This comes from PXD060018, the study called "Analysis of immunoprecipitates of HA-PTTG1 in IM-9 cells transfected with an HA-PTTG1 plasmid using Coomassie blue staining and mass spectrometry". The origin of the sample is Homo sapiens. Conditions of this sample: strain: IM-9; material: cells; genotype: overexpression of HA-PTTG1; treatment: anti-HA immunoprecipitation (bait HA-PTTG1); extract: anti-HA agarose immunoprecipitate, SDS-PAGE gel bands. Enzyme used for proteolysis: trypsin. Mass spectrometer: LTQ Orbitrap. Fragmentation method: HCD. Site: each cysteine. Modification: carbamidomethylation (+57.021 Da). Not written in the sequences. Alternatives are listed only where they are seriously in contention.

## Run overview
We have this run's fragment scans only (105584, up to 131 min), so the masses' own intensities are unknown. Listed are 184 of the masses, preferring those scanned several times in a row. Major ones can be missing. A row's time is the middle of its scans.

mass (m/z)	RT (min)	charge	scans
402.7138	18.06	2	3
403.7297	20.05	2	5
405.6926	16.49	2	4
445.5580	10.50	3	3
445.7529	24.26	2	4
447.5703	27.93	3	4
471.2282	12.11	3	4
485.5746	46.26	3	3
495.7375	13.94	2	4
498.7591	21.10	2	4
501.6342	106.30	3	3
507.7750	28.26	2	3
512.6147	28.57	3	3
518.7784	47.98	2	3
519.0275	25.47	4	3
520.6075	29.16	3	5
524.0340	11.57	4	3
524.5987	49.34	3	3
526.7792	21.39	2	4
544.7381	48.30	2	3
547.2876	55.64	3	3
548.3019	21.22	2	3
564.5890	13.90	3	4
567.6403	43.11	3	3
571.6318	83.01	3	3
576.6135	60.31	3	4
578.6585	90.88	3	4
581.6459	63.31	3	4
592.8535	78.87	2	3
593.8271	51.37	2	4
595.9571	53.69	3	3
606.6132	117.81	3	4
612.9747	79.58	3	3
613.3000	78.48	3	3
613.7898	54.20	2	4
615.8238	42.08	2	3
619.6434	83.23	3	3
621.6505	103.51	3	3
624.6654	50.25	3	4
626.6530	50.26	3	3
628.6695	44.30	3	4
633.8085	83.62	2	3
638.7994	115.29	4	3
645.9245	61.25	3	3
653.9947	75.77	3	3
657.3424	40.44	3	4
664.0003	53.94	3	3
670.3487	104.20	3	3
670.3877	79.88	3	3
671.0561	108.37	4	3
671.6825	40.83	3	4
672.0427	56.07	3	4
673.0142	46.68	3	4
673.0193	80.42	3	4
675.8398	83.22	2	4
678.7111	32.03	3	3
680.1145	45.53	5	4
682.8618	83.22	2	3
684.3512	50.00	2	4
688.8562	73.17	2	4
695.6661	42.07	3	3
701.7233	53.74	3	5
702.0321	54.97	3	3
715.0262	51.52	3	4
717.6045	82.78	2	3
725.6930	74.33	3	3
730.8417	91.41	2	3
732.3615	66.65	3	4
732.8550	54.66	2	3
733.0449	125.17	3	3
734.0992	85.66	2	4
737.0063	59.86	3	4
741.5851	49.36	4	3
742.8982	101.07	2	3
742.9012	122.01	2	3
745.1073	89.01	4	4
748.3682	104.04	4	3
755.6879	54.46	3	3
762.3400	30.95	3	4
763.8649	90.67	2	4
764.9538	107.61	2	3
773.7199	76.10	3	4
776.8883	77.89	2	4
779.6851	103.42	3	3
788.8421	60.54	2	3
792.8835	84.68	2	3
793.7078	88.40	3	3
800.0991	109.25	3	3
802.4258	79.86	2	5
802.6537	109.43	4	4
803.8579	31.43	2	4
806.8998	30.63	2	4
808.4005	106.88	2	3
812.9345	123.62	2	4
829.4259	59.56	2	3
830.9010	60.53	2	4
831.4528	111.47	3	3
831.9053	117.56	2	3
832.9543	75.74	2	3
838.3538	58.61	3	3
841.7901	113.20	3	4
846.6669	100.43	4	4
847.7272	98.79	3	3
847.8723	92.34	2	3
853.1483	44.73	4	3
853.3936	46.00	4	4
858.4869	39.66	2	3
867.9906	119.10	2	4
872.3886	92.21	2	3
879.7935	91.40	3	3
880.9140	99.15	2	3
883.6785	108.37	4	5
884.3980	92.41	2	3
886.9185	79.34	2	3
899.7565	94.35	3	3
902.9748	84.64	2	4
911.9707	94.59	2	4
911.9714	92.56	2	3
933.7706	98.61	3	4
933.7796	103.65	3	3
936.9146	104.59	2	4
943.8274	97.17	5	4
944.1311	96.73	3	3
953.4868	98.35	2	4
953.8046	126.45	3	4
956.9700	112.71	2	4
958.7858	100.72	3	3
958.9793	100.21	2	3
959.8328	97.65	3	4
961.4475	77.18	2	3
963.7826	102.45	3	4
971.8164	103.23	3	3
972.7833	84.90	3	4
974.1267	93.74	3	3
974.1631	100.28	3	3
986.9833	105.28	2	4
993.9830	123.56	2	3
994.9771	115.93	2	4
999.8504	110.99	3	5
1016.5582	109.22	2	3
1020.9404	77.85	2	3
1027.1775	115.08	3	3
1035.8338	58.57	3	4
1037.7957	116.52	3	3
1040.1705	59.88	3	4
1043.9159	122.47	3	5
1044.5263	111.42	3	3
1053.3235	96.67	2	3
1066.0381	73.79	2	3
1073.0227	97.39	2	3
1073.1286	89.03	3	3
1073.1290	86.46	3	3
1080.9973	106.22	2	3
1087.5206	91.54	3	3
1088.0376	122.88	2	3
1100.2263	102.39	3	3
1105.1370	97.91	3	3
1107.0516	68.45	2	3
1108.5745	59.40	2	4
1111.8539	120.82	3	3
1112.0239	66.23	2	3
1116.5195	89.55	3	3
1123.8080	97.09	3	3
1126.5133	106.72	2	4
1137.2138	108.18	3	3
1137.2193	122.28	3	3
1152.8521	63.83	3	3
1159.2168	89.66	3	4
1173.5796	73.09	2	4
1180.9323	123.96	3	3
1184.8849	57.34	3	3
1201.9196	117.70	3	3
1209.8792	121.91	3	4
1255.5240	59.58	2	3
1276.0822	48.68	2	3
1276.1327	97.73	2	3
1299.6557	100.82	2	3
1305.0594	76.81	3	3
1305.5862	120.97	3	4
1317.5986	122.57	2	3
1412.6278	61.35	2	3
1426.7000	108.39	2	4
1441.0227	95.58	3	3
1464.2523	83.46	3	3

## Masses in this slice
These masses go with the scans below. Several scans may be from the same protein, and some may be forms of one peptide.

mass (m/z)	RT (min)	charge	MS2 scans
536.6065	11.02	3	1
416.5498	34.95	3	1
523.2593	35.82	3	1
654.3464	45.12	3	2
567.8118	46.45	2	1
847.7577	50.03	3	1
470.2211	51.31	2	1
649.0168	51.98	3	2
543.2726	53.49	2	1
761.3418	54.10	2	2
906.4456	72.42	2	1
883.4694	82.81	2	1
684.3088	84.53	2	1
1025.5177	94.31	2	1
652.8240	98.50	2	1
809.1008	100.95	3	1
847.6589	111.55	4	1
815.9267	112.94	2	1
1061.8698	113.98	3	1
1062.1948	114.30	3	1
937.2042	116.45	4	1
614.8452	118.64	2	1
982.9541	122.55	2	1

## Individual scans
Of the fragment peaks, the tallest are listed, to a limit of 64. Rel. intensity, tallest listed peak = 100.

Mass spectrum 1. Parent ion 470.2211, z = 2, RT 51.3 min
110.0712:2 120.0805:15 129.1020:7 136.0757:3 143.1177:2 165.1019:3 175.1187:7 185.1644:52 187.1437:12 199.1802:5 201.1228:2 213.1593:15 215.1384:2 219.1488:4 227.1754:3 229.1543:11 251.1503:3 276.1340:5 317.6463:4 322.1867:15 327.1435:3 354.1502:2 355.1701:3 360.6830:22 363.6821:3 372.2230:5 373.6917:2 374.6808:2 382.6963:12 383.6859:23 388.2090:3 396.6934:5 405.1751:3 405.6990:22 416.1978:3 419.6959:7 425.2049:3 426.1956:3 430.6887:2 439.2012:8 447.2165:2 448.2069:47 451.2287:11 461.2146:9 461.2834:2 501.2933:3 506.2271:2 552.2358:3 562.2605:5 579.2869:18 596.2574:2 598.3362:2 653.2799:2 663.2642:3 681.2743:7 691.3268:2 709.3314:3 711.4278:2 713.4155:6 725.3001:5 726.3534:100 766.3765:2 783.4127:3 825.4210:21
Labelled peaks: 120.0805 [imm. F], 175.1187 [y1+], 327.1435 [y5++], 416.1978 [b3-NH3+], 461.2146 [p-NH3++], 506.2271 [y4+], 562.2605 [b4+], 653.2799 [y5+]
Assignment: ERFESDR as its M+1 isotope
Confidence: very weak, 35%
Other contenders: n/a
Protein: Msx2-interacting protein (SPEN, Q96T58), if the peptide is right

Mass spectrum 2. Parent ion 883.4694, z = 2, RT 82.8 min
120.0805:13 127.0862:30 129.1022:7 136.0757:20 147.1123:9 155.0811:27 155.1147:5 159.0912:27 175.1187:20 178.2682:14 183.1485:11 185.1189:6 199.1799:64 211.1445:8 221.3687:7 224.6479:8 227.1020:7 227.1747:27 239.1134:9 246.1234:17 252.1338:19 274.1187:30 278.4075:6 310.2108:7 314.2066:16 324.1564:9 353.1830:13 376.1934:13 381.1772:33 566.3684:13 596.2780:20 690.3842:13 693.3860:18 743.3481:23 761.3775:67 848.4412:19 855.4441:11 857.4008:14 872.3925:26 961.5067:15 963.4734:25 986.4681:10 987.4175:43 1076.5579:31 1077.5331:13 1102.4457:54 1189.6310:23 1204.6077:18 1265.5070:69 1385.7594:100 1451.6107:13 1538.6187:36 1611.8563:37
Labelled peaks: 127.0862 [a2+], 155.0811 [b2+], 175.1187 [y1+], 252.1338 [b3+], 310.2108 [internal PVL], 314.2066 [internal SIL], 324.1564 [internal PPE], 353.1830 [a4+], 381.1772 [b4+], 690.3842 [b7+], 693.3860 [y13++], 848.4412 [y8+], 963.4734 [y9+], 1076.5579 [y10+], 1189.6310 [y11+], 1385.7594 [y13+], 1611.8563 [y15+]
Assignment: GPPEPVLLDSSSILADR
Confidence: very strong, 99%
Other contenders: n/a
Protein: Protein transport protein Sec23B (SEC23B, Q15437) (or a close relative)

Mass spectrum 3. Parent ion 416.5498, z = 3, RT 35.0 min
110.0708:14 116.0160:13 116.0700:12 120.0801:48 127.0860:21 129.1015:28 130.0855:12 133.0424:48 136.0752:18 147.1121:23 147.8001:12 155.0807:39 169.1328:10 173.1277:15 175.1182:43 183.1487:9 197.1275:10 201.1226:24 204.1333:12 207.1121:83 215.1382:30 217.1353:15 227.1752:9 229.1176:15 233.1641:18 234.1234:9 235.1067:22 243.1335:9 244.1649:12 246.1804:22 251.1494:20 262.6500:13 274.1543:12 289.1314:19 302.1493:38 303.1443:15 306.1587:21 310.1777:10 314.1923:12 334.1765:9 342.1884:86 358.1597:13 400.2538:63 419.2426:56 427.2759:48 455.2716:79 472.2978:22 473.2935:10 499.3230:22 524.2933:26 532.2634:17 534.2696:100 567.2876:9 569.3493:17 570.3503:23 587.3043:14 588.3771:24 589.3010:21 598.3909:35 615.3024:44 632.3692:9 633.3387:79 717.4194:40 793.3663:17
Labelled peaks: 129.1015 [y1-H2O+], 130.0855 [y1-NH3+], 133.0424 [imm. C(cam)], 147.1121 [y1+], 314.1923 [a3+], 342.1884 [b3+], 427.2759 [a4+], 455.2716 [b4+], 534.2696 [y4+], 587.3043 [a5+], 615.3024 [b5+], 633.3387 [y5+], 793.3663 [y6+]
Assignment: RNAICVNCIK
Confidence: very strong, 99%
Other contenders: n/a
Protein: F-box only protein 11 (FBXO11, Q86XK2)

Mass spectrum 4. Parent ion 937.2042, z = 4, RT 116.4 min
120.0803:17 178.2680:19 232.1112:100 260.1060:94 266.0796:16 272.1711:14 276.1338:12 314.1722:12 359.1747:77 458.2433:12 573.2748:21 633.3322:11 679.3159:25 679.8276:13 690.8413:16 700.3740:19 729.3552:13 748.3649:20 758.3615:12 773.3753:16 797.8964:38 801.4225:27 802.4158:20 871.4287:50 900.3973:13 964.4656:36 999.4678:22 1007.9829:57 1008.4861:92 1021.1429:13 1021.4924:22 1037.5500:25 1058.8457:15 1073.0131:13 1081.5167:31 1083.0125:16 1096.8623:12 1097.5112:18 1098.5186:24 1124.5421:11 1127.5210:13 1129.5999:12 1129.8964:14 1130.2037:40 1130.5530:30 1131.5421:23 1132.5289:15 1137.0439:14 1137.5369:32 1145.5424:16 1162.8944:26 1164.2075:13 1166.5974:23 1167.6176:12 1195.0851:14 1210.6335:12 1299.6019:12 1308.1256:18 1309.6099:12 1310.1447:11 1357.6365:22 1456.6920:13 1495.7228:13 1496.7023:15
Labelled peaks: 120.0803 [imm. F], 232.1112 [a2+], 260.1060 [b2+], 272.1711 [y2+], 276.1338 [internal QF], 314.1722 [internal VVD], 359.1747 [b3+], 458.2433 [b4+], 573.2748 [b5+], 633.3322 [y11++], 679.3159 [b12++], 690.8413 [y12++], 700.3740 [y6+], 748.3649 [y13++], 773.3753 [b7+], 797.8964 [y14++], 801.4225 [y7+], 871.4287 [y15++], 964.4656 [y16++], 999.4678 [b9-NH3+], 1007.9829 [y17++], 1008.4861 [y17++ isotope], 1037.5500 [y9+], 1073.0131 [y18-NH3++], 1081.5167 [y18++], 1096.8623 [y28+++], 1129.8964 [y29+++], 1131.5421 [b10+], 1137.0439 [y19-NH3++], 1137.5369 [y19-NH3++ isotope], 1145.5424 [y19++], 1162.8944 [y30+++], 1166.5974 [y10+], 1195.0851 [y20++], 1299.6019 [y22-NH3++], 1308.1256 [y22++], 1357.6365 [b12+], 1456.6920 [b13+], 1495.7228 [y13+]
Assignment: CVVVDISKDDPEVQFSWFVDDVEVHTAQTQPR
Confidence: very strong, 99%
Other contenders: n/a

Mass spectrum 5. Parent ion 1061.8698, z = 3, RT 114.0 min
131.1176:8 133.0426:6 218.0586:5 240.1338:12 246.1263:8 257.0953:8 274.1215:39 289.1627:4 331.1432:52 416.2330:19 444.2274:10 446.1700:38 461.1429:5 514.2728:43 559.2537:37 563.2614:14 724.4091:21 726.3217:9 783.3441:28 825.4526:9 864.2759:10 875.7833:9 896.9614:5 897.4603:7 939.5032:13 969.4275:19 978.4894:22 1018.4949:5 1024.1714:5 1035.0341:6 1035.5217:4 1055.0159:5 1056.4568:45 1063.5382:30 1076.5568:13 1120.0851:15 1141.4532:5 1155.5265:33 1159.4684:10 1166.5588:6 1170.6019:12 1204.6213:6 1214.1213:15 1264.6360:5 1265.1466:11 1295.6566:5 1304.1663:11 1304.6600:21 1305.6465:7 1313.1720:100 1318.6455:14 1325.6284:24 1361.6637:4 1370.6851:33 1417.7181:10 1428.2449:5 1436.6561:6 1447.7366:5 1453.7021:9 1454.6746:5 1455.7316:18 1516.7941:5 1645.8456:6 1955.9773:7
Labelled peaks: 133.0426 [imm. C(cam)], 218.0586 [internal CG], 246.1263 [a2+], 274.1215 [b2+], 289.1627 [y3+], 331.1432 [b3+], 416.2330 [a4+], 444.2274 [b4+], 446.1700 [internal CGLD], 514.2728 [y5+], 559.2537 [b5+], 724.4091 [y7+], 825.4526 [y8+], 896.9614 [y16++], 897.4603 [y16++ isotope], 939.5032 [y9+], 978.4894 [y17++], 1024.1714 [y28+++], 1035.0341 [y18++], 1055.0159 [y19-NH3++], 1063.5382 [y19++], 1076.5568 [y10+], 1120.0851 [y20++], 1170.6019 [y21++], 1204.6213 [y11+], 1214.1213 [y22++], 1264.6360 [y23++], 1265.1466 [y23++ isotope], 1304.1663 [y24-H2O++], 1304.6600 [y24-NH3++], 1313.1720 [y24++], 1318.6455 [y12+], 1361.6637 [y25-H2O++], 1370.6851 [y25++], 1417.7181 [y13+], 1455.7316 [y27++], 1516.7941 [y14+], 1645.8456 [y15+], 1955.9773 [y17+]
Assignment: ICGLDPTSTLGIYFEVVNQHNTPIPQGGR
Confidence: very strong, 99%
Other contenders: n/a
Protein: Protein transport protein Sec23B (SEC23B, Q15437)

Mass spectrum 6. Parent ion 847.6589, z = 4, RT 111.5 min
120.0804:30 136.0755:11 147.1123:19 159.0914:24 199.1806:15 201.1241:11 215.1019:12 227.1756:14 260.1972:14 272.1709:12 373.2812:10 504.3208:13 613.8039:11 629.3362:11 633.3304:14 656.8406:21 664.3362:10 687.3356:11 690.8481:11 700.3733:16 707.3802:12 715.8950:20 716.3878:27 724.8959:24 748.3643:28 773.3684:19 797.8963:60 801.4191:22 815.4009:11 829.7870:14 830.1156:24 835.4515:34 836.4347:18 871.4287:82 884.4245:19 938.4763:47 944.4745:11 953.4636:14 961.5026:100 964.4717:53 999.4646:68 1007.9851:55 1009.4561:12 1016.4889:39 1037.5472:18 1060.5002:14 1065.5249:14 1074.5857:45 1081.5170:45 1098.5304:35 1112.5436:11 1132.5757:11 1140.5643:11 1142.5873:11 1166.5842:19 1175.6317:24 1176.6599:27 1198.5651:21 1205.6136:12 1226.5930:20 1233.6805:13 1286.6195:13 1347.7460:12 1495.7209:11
Compared with scan 4, this peptide measures about 358.18 Da lighter. Shared peaks include scan 4's y12++, y13+, y13++, y14++, y15++, y16++, y17++ and y18++. Moved by the same mass: that scan's b10+ to 773.3684 (b7+ here), b12+ to 999.4646 (b9+ here), b13+ to 1098.5304 (b10+ here).
Labelled peaks: 120.0804 [imm. F], 159.0914 [imm. W], 201.1241 [internal IS], 215.1019 [b2+], 272.1709 [y2+], 613.8039 [b11++], 629.3362 [y5+], 633.3304 [y11++], 687.3356 [b12++], 690.8481 [y12++], 700.3733 [y6+], 748.3643 [y13++], 773.3684 [b7+], 797.8963 [y14++], 801.4191 [y7+], 871.4287 [y15++], 938.4763 [y8+], 964.4717 [y16++], 999.4646 [b9+], 1007.9851 [y17++], 1037.5472 [y9+], 1081.5170 [y18++], 1098.5304 [b10+], 1166.5842 [y10+], 1226.5930 [b11+], 1495.7209 [y13+]
Assignment: VDISKDDPEVQFSWFVDDVEVHTAQTQPR
Confidence: very strong, 99%
Other contenders: n/a

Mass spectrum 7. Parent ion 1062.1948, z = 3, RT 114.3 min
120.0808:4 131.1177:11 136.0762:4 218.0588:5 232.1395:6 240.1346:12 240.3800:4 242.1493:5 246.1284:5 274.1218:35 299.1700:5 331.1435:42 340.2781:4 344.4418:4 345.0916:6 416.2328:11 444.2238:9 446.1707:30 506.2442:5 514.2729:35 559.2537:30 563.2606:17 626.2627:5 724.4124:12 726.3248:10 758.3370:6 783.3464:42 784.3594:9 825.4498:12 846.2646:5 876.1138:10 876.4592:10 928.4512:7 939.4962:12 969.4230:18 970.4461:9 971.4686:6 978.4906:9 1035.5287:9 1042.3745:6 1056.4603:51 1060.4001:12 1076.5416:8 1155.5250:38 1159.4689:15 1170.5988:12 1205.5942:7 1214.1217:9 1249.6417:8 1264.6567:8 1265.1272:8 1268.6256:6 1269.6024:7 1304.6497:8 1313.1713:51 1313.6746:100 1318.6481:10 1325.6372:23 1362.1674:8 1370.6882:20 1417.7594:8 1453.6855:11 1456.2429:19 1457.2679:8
Labelled peaks: 120.0808 [imm. F], 136.0762 [imm. Y], 232.1395 [y2+], 246.1284 [a2+], 274.1218 [b2+], 331.1435 [b3+], 416.2328 [a4+], 444.2238 [b4+], 446.1707 [internal CGLD], 514.2729 [y5+], 559.2537 [b5+], 724.4124 [y7+], 825.4498 [y8+], 939.4962 [y9+], 978.4906 [y17++], 1076.5416 [y10+], 1170.5988 [y21++], 1205.5942 [y22-NH3++], 1214.1217 [y22++], 1264.6567 [y23++], 1304.6497 [y24-NH3++], 1313.1713 [y24++], 1313.6746 [y24++ isotope], 1318.6481 [y12+], 1362.1674 [y25-NH3++], 1370.6882 [y25++]
Assignment: ICGLDPTSTLGIYFEVVNQHNTPIPQGGR as its M+1 isotope
Confidence: strong, 85%
Other contenders: n/a
Protein: Protein transport protein Sec23B (SEC23B, Q15437)

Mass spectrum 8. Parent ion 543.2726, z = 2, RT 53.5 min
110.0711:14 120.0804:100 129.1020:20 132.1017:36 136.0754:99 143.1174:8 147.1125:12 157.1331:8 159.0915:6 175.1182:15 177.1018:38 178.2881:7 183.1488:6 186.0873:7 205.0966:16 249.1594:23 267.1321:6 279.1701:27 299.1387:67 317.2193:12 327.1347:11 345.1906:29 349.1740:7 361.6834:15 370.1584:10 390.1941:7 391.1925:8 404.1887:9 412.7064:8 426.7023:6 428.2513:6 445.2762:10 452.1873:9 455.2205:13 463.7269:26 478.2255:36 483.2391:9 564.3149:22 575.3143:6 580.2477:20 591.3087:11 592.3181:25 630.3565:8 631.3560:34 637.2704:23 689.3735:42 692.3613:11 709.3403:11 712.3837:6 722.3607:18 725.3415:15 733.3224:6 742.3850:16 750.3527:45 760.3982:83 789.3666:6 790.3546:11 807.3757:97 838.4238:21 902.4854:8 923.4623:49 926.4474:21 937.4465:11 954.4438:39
Labelled peaks: 110.0711 [imm. H], 120.0804 [imm. F], 132.1017 [y1+], 186.0873 [b2+], 279.1701 [y2+], 404.1887 [b8++], 452.1873 [b4+], 580.2477 [b5+], 637.2704 [b6+], 722.3607 [a7+], 733.3224 [b7-NH3+], 750.3527 [b7+], 789.3666 [b8-H2O+], 790.3546 [b8-NH3+], 807.3757 [b8+], 926.4474 [a9+], 954.4438 [b9+]
Assignment: ANEHQGIGFL
Confidence: very strong, 99%
Other contenders: n/a
Protein: Regulator of nonsense transcripts 1 (UPF1, Q92900)

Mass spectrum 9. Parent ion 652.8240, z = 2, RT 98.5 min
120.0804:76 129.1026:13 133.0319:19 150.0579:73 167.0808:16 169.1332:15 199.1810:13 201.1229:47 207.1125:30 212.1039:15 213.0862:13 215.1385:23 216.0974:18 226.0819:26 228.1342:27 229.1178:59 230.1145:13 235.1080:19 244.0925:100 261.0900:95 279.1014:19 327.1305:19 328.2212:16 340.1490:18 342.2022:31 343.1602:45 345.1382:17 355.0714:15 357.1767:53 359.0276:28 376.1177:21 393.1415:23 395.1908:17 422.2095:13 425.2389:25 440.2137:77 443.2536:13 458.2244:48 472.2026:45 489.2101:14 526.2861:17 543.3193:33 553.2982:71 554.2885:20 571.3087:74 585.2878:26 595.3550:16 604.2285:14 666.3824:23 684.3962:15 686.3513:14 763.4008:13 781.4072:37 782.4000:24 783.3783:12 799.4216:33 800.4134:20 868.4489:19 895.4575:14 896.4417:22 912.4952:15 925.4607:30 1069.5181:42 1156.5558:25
Labelled peaks: 150.0579 [y1+], 201.1229 [a2+], 212.1039 [internal QT-H2O], 215.1385 [internal TL], 216.0974 [internal DQ-CO], 228.1342 [internal LN], 229.1178 [b2+], 230.1145 [internal QT], 244.0925 [internal DQ], 261.0900 [y2-H2O+], 279.1014 [y2+], 327.1305 [internal DQT-H2O], 328.2212 [internal TLL], 340.1490 [b3-NH3+], 342.2022 [internal LLD], 343.1602 [internal DLN], 345.1382 [internal DQT], 357.1767 [b3+], 376.1177 [y3-NH3+], 393.1415 [y3+], 440.2137 [b4-H2O+], 458.2244 [b4+], 472.2026 [internal DLNE], 553.2982 [b5-H2O+], 554.2885 [b5-NH3+], 571.3087 [b5+], 604.2285 [y5-NH3+], 666.3824 [b6-H2O+], 684.3962 [b6+], 781.4072 [b7-H2O+], 782.4000 [b7-NH3+], 799.4216 [b7+], 912.4952 [b8+]
Assignment: LDQTLLDLNEM
Confidence: very strong, 99%
Other contenders: n/a
Protein: Isoform 2 of Tropomyosin alpha-3 chain (TPM3, P06753-2)

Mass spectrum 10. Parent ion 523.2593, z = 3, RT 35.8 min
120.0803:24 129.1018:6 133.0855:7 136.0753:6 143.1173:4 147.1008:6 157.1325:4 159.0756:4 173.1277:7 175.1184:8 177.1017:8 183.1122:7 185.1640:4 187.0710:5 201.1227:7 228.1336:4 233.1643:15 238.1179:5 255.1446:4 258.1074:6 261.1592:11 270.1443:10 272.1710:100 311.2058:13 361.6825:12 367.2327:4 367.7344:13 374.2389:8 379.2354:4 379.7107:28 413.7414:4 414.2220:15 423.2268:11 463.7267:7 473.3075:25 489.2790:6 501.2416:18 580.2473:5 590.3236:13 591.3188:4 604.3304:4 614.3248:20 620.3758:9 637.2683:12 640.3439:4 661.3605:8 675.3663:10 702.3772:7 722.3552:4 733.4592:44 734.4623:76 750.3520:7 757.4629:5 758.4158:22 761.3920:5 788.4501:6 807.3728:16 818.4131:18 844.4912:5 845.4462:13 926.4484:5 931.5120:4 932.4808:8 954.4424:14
Relative to scan 8, the neutral mass is about 482.23 Da heavier. Shared peaks include scan 8's b5+, b6+, b7+, b8+ and b9+. Moved by the same mass: scan 8's y1+ to 614.3248 (y5+ here), y2+ to 761.3920 (y6+ here).
Labelled peaks: 120.0803 [imm. F], 175.1184 [y1+], 228.1336 [internal GIG], 255.1446 [y2-NH3+], 272.1710 [y2+], 501.2416 [y4+], 580.2473 [b5+], 614.3248 [y5+], 637.2683 [b6+], 722.3552 [a7+], 750.3520 [b7+], 761.3920 [y6+], 807.3728 [b8+], 818.4131 [y7+], 926.4484 [a9+], 954.4424 [b9+]
Assignment: ANEHQGIGFLNDPR
Confidence: very strong, 99%
Other contenders: n/a
Protein: Regulator of nonsense transcripts 1 (UPF1, Q92900)
Further peaks fit a co-eluting peptide: LSSPATLNSR, 2+, precursor 523.28. Ions: 201.1227 [b2+], 489.2790 [y4+], 590.3236 [y5+], 661.3605 [y6+], 758.4158 [y7+], 845.4462 [y8+], 932.4808 [y9+]

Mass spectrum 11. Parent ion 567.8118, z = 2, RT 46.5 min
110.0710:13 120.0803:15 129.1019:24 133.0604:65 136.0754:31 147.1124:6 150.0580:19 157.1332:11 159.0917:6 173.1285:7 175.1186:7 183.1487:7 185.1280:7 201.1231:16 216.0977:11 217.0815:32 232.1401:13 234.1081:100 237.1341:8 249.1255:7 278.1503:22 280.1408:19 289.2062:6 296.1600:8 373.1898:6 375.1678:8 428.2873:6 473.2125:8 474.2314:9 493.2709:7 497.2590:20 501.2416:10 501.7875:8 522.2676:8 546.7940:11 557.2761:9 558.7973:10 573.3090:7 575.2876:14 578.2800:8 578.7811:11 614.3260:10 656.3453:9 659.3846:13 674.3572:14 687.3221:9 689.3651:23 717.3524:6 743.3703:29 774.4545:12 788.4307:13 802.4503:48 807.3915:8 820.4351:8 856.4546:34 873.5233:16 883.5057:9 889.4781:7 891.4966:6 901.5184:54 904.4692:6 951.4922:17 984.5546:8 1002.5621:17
Labelled peaks: 133.0604 [y1+], 173.1285 [internal SL-CO], 201.1231 [internal SL], 216.0977 [y2-H2O+], 217.0815 [y2-NH3+], 234.1081 [y2+], 373.1898 [internal CLV], 375.1678 [internal LTC], 428.2873 [b4+], 493.2709 [b9-NH3++], 501.7875 [b9++], 689.3651 [b6+], 774.4545 [a7+], 802.4503 [b7+], 873.5233 [a8+], 883.5057 [b8-H2O+], 901.5184 [b8+], 984.5546 [b9-H2O+], 1002.5621 [b9+]
Assignment: KVSLTCLVTN
Confidence: very strong, 99%
Other contenders: n/a

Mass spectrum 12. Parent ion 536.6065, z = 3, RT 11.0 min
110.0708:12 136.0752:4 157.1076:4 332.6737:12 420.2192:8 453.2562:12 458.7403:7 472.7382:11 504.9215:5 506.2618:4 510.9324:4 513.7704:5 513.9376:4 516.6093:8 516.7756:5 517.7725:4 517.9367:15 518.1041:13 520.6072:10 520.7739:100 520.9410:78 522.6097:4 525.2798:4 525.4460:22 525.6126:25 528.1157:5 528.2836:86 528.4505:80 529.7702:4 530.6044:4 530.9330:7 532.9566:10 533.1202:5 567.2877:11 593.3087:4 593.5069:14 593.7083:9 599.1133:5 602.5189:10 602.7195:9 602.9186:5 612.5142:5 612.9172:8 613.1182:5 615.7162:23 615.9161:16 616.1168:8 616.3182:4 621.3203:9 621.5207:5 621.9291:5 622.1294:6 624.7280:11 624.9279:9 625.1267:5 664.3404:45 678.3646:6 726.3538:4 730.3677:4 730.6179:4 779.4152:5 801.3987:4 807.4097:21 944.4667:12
Labelled peaks: 110.0708 [imm. H], 157.1076 [y1-H2O+], 332.6737 [y6++], 420.2192 [y4+], 453.2562 [b4+], 472.7382 [b8++], 530.6044 [p-H2O+++], 530.9330 [p-NH3+++], 567.2877 [y5+], 664.3404 [y6+], 678.3646 [b6+], 726.3538 [y13++], 779.4152 [a7+], 801.3987 [y7+], 807.4097 [b7+], 944.4667 [b8+]
Assignment: RPAQPQEHPFASSR
Confidence: very strong, 99%
Other contenders: n/a
Protein: Protein transport protein Sec23B (SEC23B, Q15437)

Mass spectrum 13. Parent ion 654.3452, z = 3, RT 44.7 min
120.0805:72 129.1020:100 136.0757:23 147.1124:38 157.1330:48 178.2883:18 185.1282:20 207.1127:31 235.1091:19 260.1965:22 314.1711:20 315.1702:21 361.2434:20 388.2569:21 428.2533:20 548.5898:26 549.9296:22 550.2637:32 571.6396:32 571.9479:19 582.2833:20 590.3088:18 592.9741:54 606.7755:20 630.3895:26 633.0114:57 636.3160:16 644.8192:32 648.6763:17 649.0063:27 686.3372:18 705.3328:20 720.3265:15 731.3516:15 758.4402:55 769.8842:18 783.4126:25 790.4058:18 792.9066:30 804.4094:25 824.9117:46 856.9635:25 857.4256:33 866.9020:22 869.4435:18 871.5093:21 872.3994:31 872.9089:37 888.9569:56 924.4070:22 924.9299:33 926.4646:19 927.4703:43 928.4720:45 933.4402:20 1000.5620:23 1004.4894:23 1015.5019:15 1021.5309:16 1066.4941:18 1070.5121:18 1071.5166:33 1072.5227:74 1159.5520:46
Labelled peaks: 129.1020 [y1-H2O+], 147.1124 [y1+], 157.1330 [a2+], 185.1282 [b2+], 260.1965 [y2+], 388.2569 [y3+], 428.2533 [b4+], 592.9741 [y14+++], 630.3895 [y5+], 633.0114 [p-CH4SO+++], 648.6763 [p-NH3+++], 649.0063 [p-NH3+++ isotope], 686.3372 [b6+], 758.4402 [y6+], 792.9066 [y13-CH4SO++], 824.9117 [y13++], 871.5093 [y7+], 888.9569 [y14++], 1000.5620 [y8+]
Assignment: ALKDEEKM[+15.9949]ELQEIQLK
Confidence: very strong, 99%
Other contenders: n/a
Protein: Isoform 2 of Tropomyosin alpha-3 chain (TPM3, P06753-2) (or a close relative)

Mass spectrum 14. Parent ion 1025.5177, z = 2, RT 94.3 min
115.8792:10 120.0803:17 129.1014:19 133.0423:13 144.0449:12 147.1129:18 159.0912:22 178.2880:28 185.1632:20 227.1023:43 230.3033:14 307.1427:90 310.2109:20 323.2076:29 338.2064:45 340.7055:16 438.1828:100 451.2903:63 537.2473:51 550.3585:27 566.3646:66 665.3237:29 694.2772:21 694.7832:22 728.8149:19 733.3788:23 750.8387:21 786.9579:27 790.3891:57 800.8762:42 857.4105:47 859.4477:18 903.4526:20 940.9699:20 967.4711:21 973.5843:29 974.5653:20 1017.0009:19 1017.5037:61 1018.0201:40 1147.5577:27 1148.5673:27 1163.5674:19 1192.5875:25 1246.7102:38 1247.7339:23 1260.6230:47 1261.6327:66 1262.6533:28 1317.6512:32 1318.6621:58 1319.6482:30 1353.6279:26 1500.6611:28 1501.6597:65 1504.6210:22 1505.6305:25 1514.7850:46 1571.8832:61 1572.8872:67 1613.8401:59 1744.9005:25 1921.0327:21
Labelled peaks: 129.1014 [y1-H2O+], 133.0423 [imm. C(cam)], 147.1129 [y1+], 307.1427 [y2+], 310.2109 [a3+], 338.2064 [b3+], 438.1828 [y3+], 451.2903 [b4+], 537.2473 [y4+], 550.3585 [b5+], 733.3788 [y6+], 750.8387 [y13++], 790.3891 [y7+], 1017.0009 [p-NH3++], 1147.5577 [b10+], 1148.5673 [b10+ isotope], 1260.6230 [b11+], 1261.6327 [b11+ isotope], 1317.6512 [b12+], 1500.6611 [y13+]
Assignment: [-17.0265]-QLILVGDHCQLGPVVMCK
Confidence: very strong, 99%
Other contenders: n/a
Protein: Regulator of nonsense transcripts 1 (UPF1, Q92900)

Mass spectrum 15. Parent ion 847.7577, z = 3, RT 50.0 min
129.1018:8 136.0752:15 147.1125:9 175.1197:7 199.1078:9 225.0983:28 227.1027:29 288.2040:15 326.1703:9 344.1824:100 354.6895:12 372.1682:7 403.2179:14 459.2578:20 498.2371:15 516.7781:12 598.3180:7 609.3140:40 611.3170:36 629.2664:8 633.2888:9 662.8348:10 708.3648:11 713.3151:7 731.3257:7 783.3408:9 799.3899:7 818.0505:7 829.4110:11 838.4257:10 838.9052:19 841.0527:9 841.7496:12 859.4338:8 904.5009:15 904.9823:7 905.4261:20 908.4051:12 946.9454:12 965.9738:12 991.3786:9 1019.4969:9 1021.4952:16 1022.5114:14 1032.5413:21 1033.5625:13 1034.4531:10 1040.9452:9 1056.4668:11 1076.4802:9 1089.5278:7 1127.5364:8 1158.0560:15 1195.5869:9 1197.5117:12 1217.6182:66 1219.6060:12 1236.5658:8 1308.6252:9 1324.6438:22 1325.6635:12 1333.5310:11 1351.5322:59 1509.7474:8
Labelled peaks: 129.1018 [y1-H2O+], 136.0752 [imm. Y], 147.1125 [y1+], 326.1703 [internal PDL], 354.6895 [b6++], 403.2179 [b7++], 498.2371 [b4+], 516.7781 [b9++], 598.3180 [b10++], 609.3140 [y10++], 611.3170 [b5+], 662.8348 [b11++], 708.3648 [b6+], 841.7496 [p-H2O+++], 904.5009 [b8+], 908.4051 [y7+], 965.9738 [y16++], 1021.4952 [y8+], 1022.5114 [y17++], 1032.5413 [b9+], 1195.5869 [b10+], 1217.6182 [y10+], 1324.6438 [b11+], 1509.7474 [y12+]
Assignment: ERPDLPPVQYEPVLCSRPTCK
Confidence: very strong, 99%
Other contenders: n/a
Protein: Protein transport protein Sec23B (SEC23B, Q15437)

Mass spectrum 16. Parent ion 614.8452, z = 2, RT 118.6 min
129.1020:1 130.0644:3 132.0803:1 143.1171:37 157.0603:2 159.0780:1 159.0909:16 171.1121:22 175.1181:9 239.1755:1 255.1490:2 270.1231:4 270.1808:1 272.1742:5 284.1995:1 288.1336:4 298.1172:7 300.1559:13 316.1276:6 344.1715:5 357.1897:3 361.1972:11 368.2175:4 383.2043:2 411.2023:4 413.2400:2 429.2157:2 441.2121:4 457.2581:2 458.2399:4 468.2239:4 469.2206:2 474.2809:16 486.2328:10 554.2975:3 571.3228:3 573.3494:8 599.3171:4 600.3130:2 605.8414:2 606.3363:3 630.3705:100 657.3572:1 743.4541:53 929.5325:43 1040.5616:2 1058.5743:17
Labelled peaks: 143.1171 [a2+], 159.0909 [imm. W], 171.1121 [b2+], 175.1181 [y1+], 270.1808 [internal VAV], 288.1336 [internal EW-CO], 298.1172 [internal EW-H2O], 300.1559 [b3+], 316.1276 [internal EW], 344.1715 [y2-NH3+], 357.1897 [internal WVA], 361.1972 [y2+], 457.2581 [y3-NH3+], 458.2399 [a4+], 468.2239 [b4-H2O+], 474.2809 [y3+], 486.2328 [b4+], 573.3494 [y4+], 605.8414 [p-H2O++], 606.3363 [p-NH3++], 743.4541 [y6+], 929.5325 [y7+], 1040.5616 [y8-H2O+], 1058.5743 [y8+]
Assignment: GLEWVAVIWR
Confidence: very strong, 99%
Other contenders: n/a
Protein: Probable non-functional immunoglobulin heavy variable 8-51-1 (IGHV8-51-1, P0DTE2)

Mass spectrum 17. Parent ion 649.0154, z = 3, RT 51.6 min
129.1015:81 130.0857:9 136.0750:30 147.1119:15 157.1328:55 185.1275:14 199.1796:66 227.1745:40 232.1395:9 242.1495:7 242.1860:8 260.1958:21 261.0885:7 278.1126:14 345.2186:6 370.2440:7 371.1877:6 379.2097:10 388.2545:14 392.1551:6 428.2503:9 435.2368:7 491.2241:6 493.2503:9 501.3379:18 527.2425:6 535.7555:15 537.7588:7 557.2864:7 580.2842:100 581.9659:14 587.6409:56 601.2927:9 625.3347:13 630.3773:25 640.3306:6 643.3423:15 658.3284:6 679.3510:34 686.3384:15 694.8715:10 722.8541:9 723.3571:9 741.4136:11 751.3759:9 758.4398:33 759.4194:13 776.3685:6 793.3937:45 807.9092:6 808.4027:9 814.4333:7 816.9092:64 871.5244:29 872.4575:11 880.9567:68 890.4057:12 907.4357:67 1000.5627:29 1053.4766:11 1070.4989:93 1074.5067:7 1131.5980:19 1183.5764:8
Compared with scan 13, the neutral mass is about 15.99 Da lighter. Recurring here: that scan's b6+, y1+, y2+, y3+, y5+, y6+, y7+ and y8+. Moved by the same mass, divided by the ion's charge: scan 13's y13++ to 816.9092, y14++ to 880.9567, y14+++ to 587.6409.
Labelled peaks: 129.1015 [y1-H2O+], 130.0857 [y1-NH3+], 147.1119 [y1+], 157.1328 [a2+], 185.1275 [b2+], 242.1860 [y2-H2O+], 260.1958 [y2+], 370.2440 [y3-H2O+], 388.2545 [y3+], 428.2503 [b4+], 501.3379 [y4+], 537.7588 [b9++], 557.2864 [b5+], 587.6409 [y14+++], 625.3347 [y15+++], 630.3773 [y5+], 643.3423 [p-NH3+++], 658.3284 [b11++], 686.3384 [b6+], 694.8715 [y11++], 722.8541 [b12++], 723.3571 [b12++ isotope], 741.4136 [y6-NH3+], 758.4398 [y6+], 807.9092 [y13-H2O++], 808.4027 [y13-NH3++], 814.4333 [b7+], 816.9092 [y13++], 871.5244 [y7+], 872.4575 [y14-NH3++], 880.9567 [y14++], 1000.5627 [y8+], 1074.5067 [b9+], 1131.5980 [y9+]
Assignment: ALKDEEKMELQEIQLK
Confidence: very strong, 99%
Other contenders: n/a
Protein: Isoform 2 of Tropomyosin alpha-3 chain (TPM3, P06753-2) (or a close relative)
Further peaks fit a co-eluting peptide: LLYNNVSNFGR, 2+, precursor 648.84. Ions: 227.1745 [b2+], 232.1395 [y2+], 379.2097 [y3+], 493.2503 [y4+], 580.2842 [y5+], 679.3510 [y6+], 793.3937 [y7+], 907.4357 [y8+], 1070.4989 [y9+], 1183.5764 [y10+]

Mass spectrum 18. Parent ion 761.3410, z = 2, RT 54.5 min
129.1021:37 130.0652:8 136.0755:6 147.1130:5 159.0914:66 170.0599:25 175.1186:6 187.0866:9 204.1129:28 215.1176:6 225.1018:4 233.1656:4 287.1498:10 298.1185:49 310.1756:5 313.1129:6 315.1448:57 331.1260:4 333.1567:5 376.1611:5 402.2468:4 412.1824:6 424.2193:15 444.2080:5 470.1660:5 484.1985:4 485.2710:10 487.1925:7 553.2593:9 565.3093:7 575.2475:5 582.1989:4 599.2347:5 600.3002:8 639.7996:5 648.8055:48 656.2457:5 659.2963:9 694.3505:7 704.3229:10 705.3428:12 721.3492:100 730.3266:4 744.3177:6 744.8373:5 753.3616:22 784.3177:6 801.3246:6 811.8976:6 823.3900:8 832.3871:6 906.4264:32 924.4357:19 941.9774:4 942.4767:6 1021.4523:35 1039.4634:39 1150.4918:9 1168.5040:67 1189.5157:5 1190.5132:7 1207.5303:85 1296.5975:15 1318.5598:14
Labelled peaks: -
Assignment: no peptide assigned

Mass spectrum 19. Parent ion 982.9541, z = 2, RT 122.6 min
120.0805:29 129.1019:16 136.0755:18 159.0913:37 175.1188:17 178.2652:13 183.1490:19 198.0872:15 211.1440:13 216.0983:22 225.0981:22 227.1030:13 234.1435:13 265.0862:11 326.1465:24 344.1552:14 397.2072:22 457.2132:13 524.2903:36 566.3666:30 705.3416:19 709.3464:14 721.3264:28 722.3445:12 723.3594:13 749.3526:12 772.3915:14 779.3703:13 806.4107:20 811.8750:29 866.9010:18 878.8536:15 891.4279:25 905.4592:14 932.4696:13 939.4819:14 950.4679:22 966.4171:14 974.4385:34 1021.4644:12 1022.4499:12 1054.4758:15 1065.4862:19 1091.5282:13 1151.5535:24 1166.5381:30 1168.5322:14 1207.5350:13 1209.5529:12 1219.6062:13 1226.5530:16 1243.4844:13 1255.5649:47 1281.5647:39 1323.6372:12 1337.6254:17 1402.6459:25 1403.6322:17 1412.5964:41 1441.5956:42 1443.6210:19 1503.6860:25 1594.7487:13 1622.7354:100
Labelled peaks: 120.0805 [imm. F], 136.0755 [imm. Y], 159.0913 [imm. W], 175.1188 [y1+], 198.0872 [internal ASG-H2O], 216.0983 [internal ASG], 705.3416 [y5+], 779.3703 [b8-H2O+], 891.4279 [y6+], 974.4385 [p-NH3++], 1054.4758 [y7+], 1168.5322 [y8+], 1255.5649 [y9+], 1402.6459 [y10+], 1503.6860 [y11+]
Assignment: VASGFTFSNYWMNWVR
Confidence: very strong, 99%
Other contenders: n/a

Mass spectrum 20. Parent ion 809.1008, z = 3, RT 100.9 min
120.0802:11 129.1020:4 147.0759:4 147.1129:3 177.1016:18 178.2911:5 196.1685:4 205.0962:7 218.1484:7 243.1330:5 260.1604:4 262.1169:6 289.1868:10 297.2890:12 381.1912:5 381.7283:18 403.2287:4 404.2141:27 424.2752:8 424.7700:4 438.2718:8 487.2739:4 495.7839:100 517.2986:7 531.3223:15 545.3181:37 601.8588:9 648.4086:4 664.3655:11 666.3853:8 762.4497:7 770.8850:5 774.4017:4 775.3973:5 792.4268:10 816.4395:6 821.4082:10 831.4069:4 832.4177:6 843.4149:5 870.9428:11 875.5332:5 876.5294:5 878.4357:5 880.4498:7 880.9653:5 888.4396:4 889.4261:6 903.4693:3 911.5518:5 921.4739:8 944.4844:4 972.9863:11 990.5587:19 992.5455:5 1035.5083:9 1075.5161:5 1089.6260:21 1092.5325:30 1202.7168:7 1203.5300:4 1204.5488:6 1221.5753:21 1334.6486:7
Labelled peaks: -
Assignment: not identified

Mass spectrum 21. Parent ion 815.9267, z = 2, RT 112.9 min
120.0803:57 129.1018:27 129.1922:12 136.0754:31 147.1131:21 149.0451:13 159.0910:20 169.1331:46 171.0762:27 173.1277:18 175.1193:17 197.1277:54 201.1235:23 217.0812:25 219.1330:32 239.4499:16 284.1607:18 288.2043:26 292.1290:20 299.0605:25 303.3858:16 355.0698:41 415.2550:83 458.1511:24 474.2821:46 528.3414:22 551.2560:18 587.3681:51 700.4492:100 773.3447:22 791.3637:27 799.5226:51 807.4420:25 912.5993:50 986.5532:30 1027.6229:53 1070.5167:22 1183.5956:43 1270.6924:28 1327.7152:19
Labelled peaks: 159.0910 [imm. W], 175.1193 [y1+], 217.0812 [b2+], 288.2043 [y2+], 458.1511 [b5-NH3+], 474.2821 [y3+], 587.3681 [y4+], 700.4492 [y5+], 799.5226 [y6+], 912.5993 [y7+], 1027.6229 [y8+], 1270.6924 [y10+], 1327.7152 [y11+]
Assignment: TDSGNEDLVIIWLR
Confidence: very strong, 99%
Other contenders: n/a
Protein: Regulator of nonsense transcripts 1 (UPF1, Q92900)

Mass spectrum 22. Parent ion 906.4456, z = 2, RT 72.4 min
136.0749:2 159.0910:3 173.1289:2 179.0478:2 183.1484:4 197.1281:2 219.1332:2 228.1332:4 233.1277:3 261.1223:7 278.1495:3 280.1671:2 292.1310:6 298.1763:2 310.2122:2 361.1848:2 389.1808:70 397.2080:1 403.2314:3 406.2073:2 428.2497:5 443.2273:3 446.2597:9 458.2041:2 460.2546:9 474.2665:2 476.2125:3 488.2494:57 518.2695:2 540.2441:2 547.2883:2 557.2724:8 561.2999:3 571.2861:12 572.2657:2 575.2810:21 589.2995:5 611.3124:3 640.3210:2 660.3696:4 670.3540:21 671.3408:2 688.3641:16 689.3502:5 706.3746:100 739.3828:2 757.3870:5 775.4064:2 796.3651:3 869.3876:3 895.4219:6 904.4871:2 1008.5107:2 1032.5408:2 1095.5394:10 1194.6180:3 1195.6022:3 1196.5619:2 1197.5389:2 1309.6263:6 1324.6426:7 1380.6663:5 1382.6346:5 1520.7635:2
Compared with scan 15, this peptide measures about 729.37 Da lighter. Shared peaks include scan 15's b5+, b8+, b9+, b10+ and b11+. Moved by the same mass: scan 15's y10+ to 488.2494 (y4+ here).
Labelled peaks: 136.0749 [imm. Y], 179.0478 [y1+], 292.1310 [y2+], 488.2494 [y4+], 589.2995 [b10-H2O++], 611.3124 [b5+], 904.4871 [b8+], 1032.5408 [b9+], 1195.6022 [b10+], 1324.6426 [b11+], 1520.7635 [b13+]
Assignment: ERPDLPPVQYEPVLC
Confidence: strong, 90%
Other contenders: n/a
Protein: Protein transport protein Sec23B (SEC23B, Q15437)

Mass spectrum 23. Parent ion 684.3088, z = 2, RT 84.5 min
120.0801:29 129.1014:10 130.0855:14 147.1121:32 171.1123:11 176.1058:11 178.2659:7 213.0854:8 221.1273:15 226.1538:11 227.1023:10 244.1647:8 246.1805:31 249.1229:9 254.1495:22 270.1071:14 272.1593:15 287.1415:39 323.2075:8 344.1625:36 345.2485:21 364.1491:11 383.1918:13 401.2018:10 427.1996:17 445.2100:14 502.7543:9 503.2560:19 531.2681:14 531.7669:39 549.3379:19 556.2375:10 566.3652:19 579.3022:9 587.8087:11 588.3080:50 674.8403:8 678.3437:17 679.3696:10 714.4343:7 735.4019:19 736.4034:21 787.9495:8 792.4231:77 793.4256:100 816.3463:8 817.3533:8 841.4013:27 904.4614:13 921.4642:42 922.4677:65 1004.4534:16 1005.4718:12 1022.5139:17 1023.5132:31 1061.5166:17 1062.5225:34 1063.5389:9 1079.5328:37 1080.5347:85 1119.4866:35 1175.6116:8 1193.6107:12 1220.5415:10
Labelled peaks: 120.0801 [imm. F], 221.1273 [a2+], 249.1229 [b2+], 364.1491 [b3+], 678.3437 [y5+], 841.4013 [y6+], 1004.4534 [y7+], 1119.4866 [y8+], 1220.5415 [y9+]
Assignment: FTDYYMSWVR
Confidence: moderate, 80%
Other contenders: n/a

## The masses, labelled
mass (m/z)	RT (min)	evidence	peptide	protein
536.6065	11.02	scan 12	RPAQPQEHPFASSR	SEC23B
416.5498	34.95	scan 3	RNAICVNCIK	FBXO11
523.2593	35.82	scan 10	ANEHQGIGFLNDPR	UPF1
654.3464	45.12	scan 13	ALKDEEKM[+15.9949]ELQEIQLK	TPM3 (or a close relative)
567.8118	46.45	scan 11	KVSLTCLVTN	-
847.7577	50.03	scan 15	ERPDLPPVQYEPVLCSRPTCK	SEC23B
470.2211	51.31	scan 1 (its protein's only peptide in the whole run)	ERFESDR as its M+1 isotope (only a guess)	SPEN, if the peptide is right (rests on one peptide)
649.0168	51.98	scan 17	ALKDEEKMELQEIQLK	TPM3 (or a close relative)
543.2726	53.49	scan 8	ANEHQGIGFL	UPF1
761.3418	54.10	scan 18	not assigned	-
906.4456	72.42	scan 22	ERPDLPPVQYEPVLC	SEC23B
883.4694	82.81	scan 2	GPPEPVLLDSSSILADR	SEC23B (or a close relative)
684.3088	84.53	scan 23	FTDYYMSWVR (uncertain)	-
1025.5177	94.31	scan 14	[-17.0265]-QLILVGDHCQLGPVVMCK	UPF1
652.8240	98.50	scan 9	LDQTLLDLNEM	TPM3
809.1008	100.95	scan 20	not assigned	-
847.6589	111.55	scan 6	VDISKDDPEVQFSWFVDDVEVHTAQTQPR	-
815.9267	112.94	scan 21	TDSGNEDLVIIWLR	UPF1
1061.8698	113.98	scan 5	ICGLDPTSTLGIYFEVVNQHNTPIPQGGR	SEC23B
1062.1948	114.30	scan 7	ICGLDPTSTLGIYFEVVNQHNTPIPQGGR as its M+1 isotope	SEC23B
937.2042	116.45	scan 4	CVVVDISKDDPEVQFSWFVDDVEVHTAQTQPR	-
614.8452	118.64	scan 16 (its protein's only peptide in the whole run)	GLEWVAVIWR	IGHV8-51-1 (rests on one peptide)
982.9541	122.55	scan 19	VASGFTFSNYWMNWVR	-

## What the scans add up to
- Scans 2, 5, 7, 12, 15 and 22: 5 peptides of Protein transport protein Sec23B (SEC23B, Q15437). These scans cover residues 47-67, 217-230, 450-478 and 632-648 of its 767 residues. 1 of the peptides could also come from a close relative.
- Scans 8, 10, 14 and 21: 4 peptides of Regulator of nonsense transcripts 1 (UPF1, Q92900). These scans cover residues 350-363, 667-684 and 855-868 of its 1129 residues.
- Scans 9, 13 and 17: 2 peptides of Isoform 2 of Tropomyosin alpha-3 chain (TPM3, P06753-2). These scans cover residues 98-113 and 238-248 of its 248 residues. 1 of the peptides could also come from a close relative.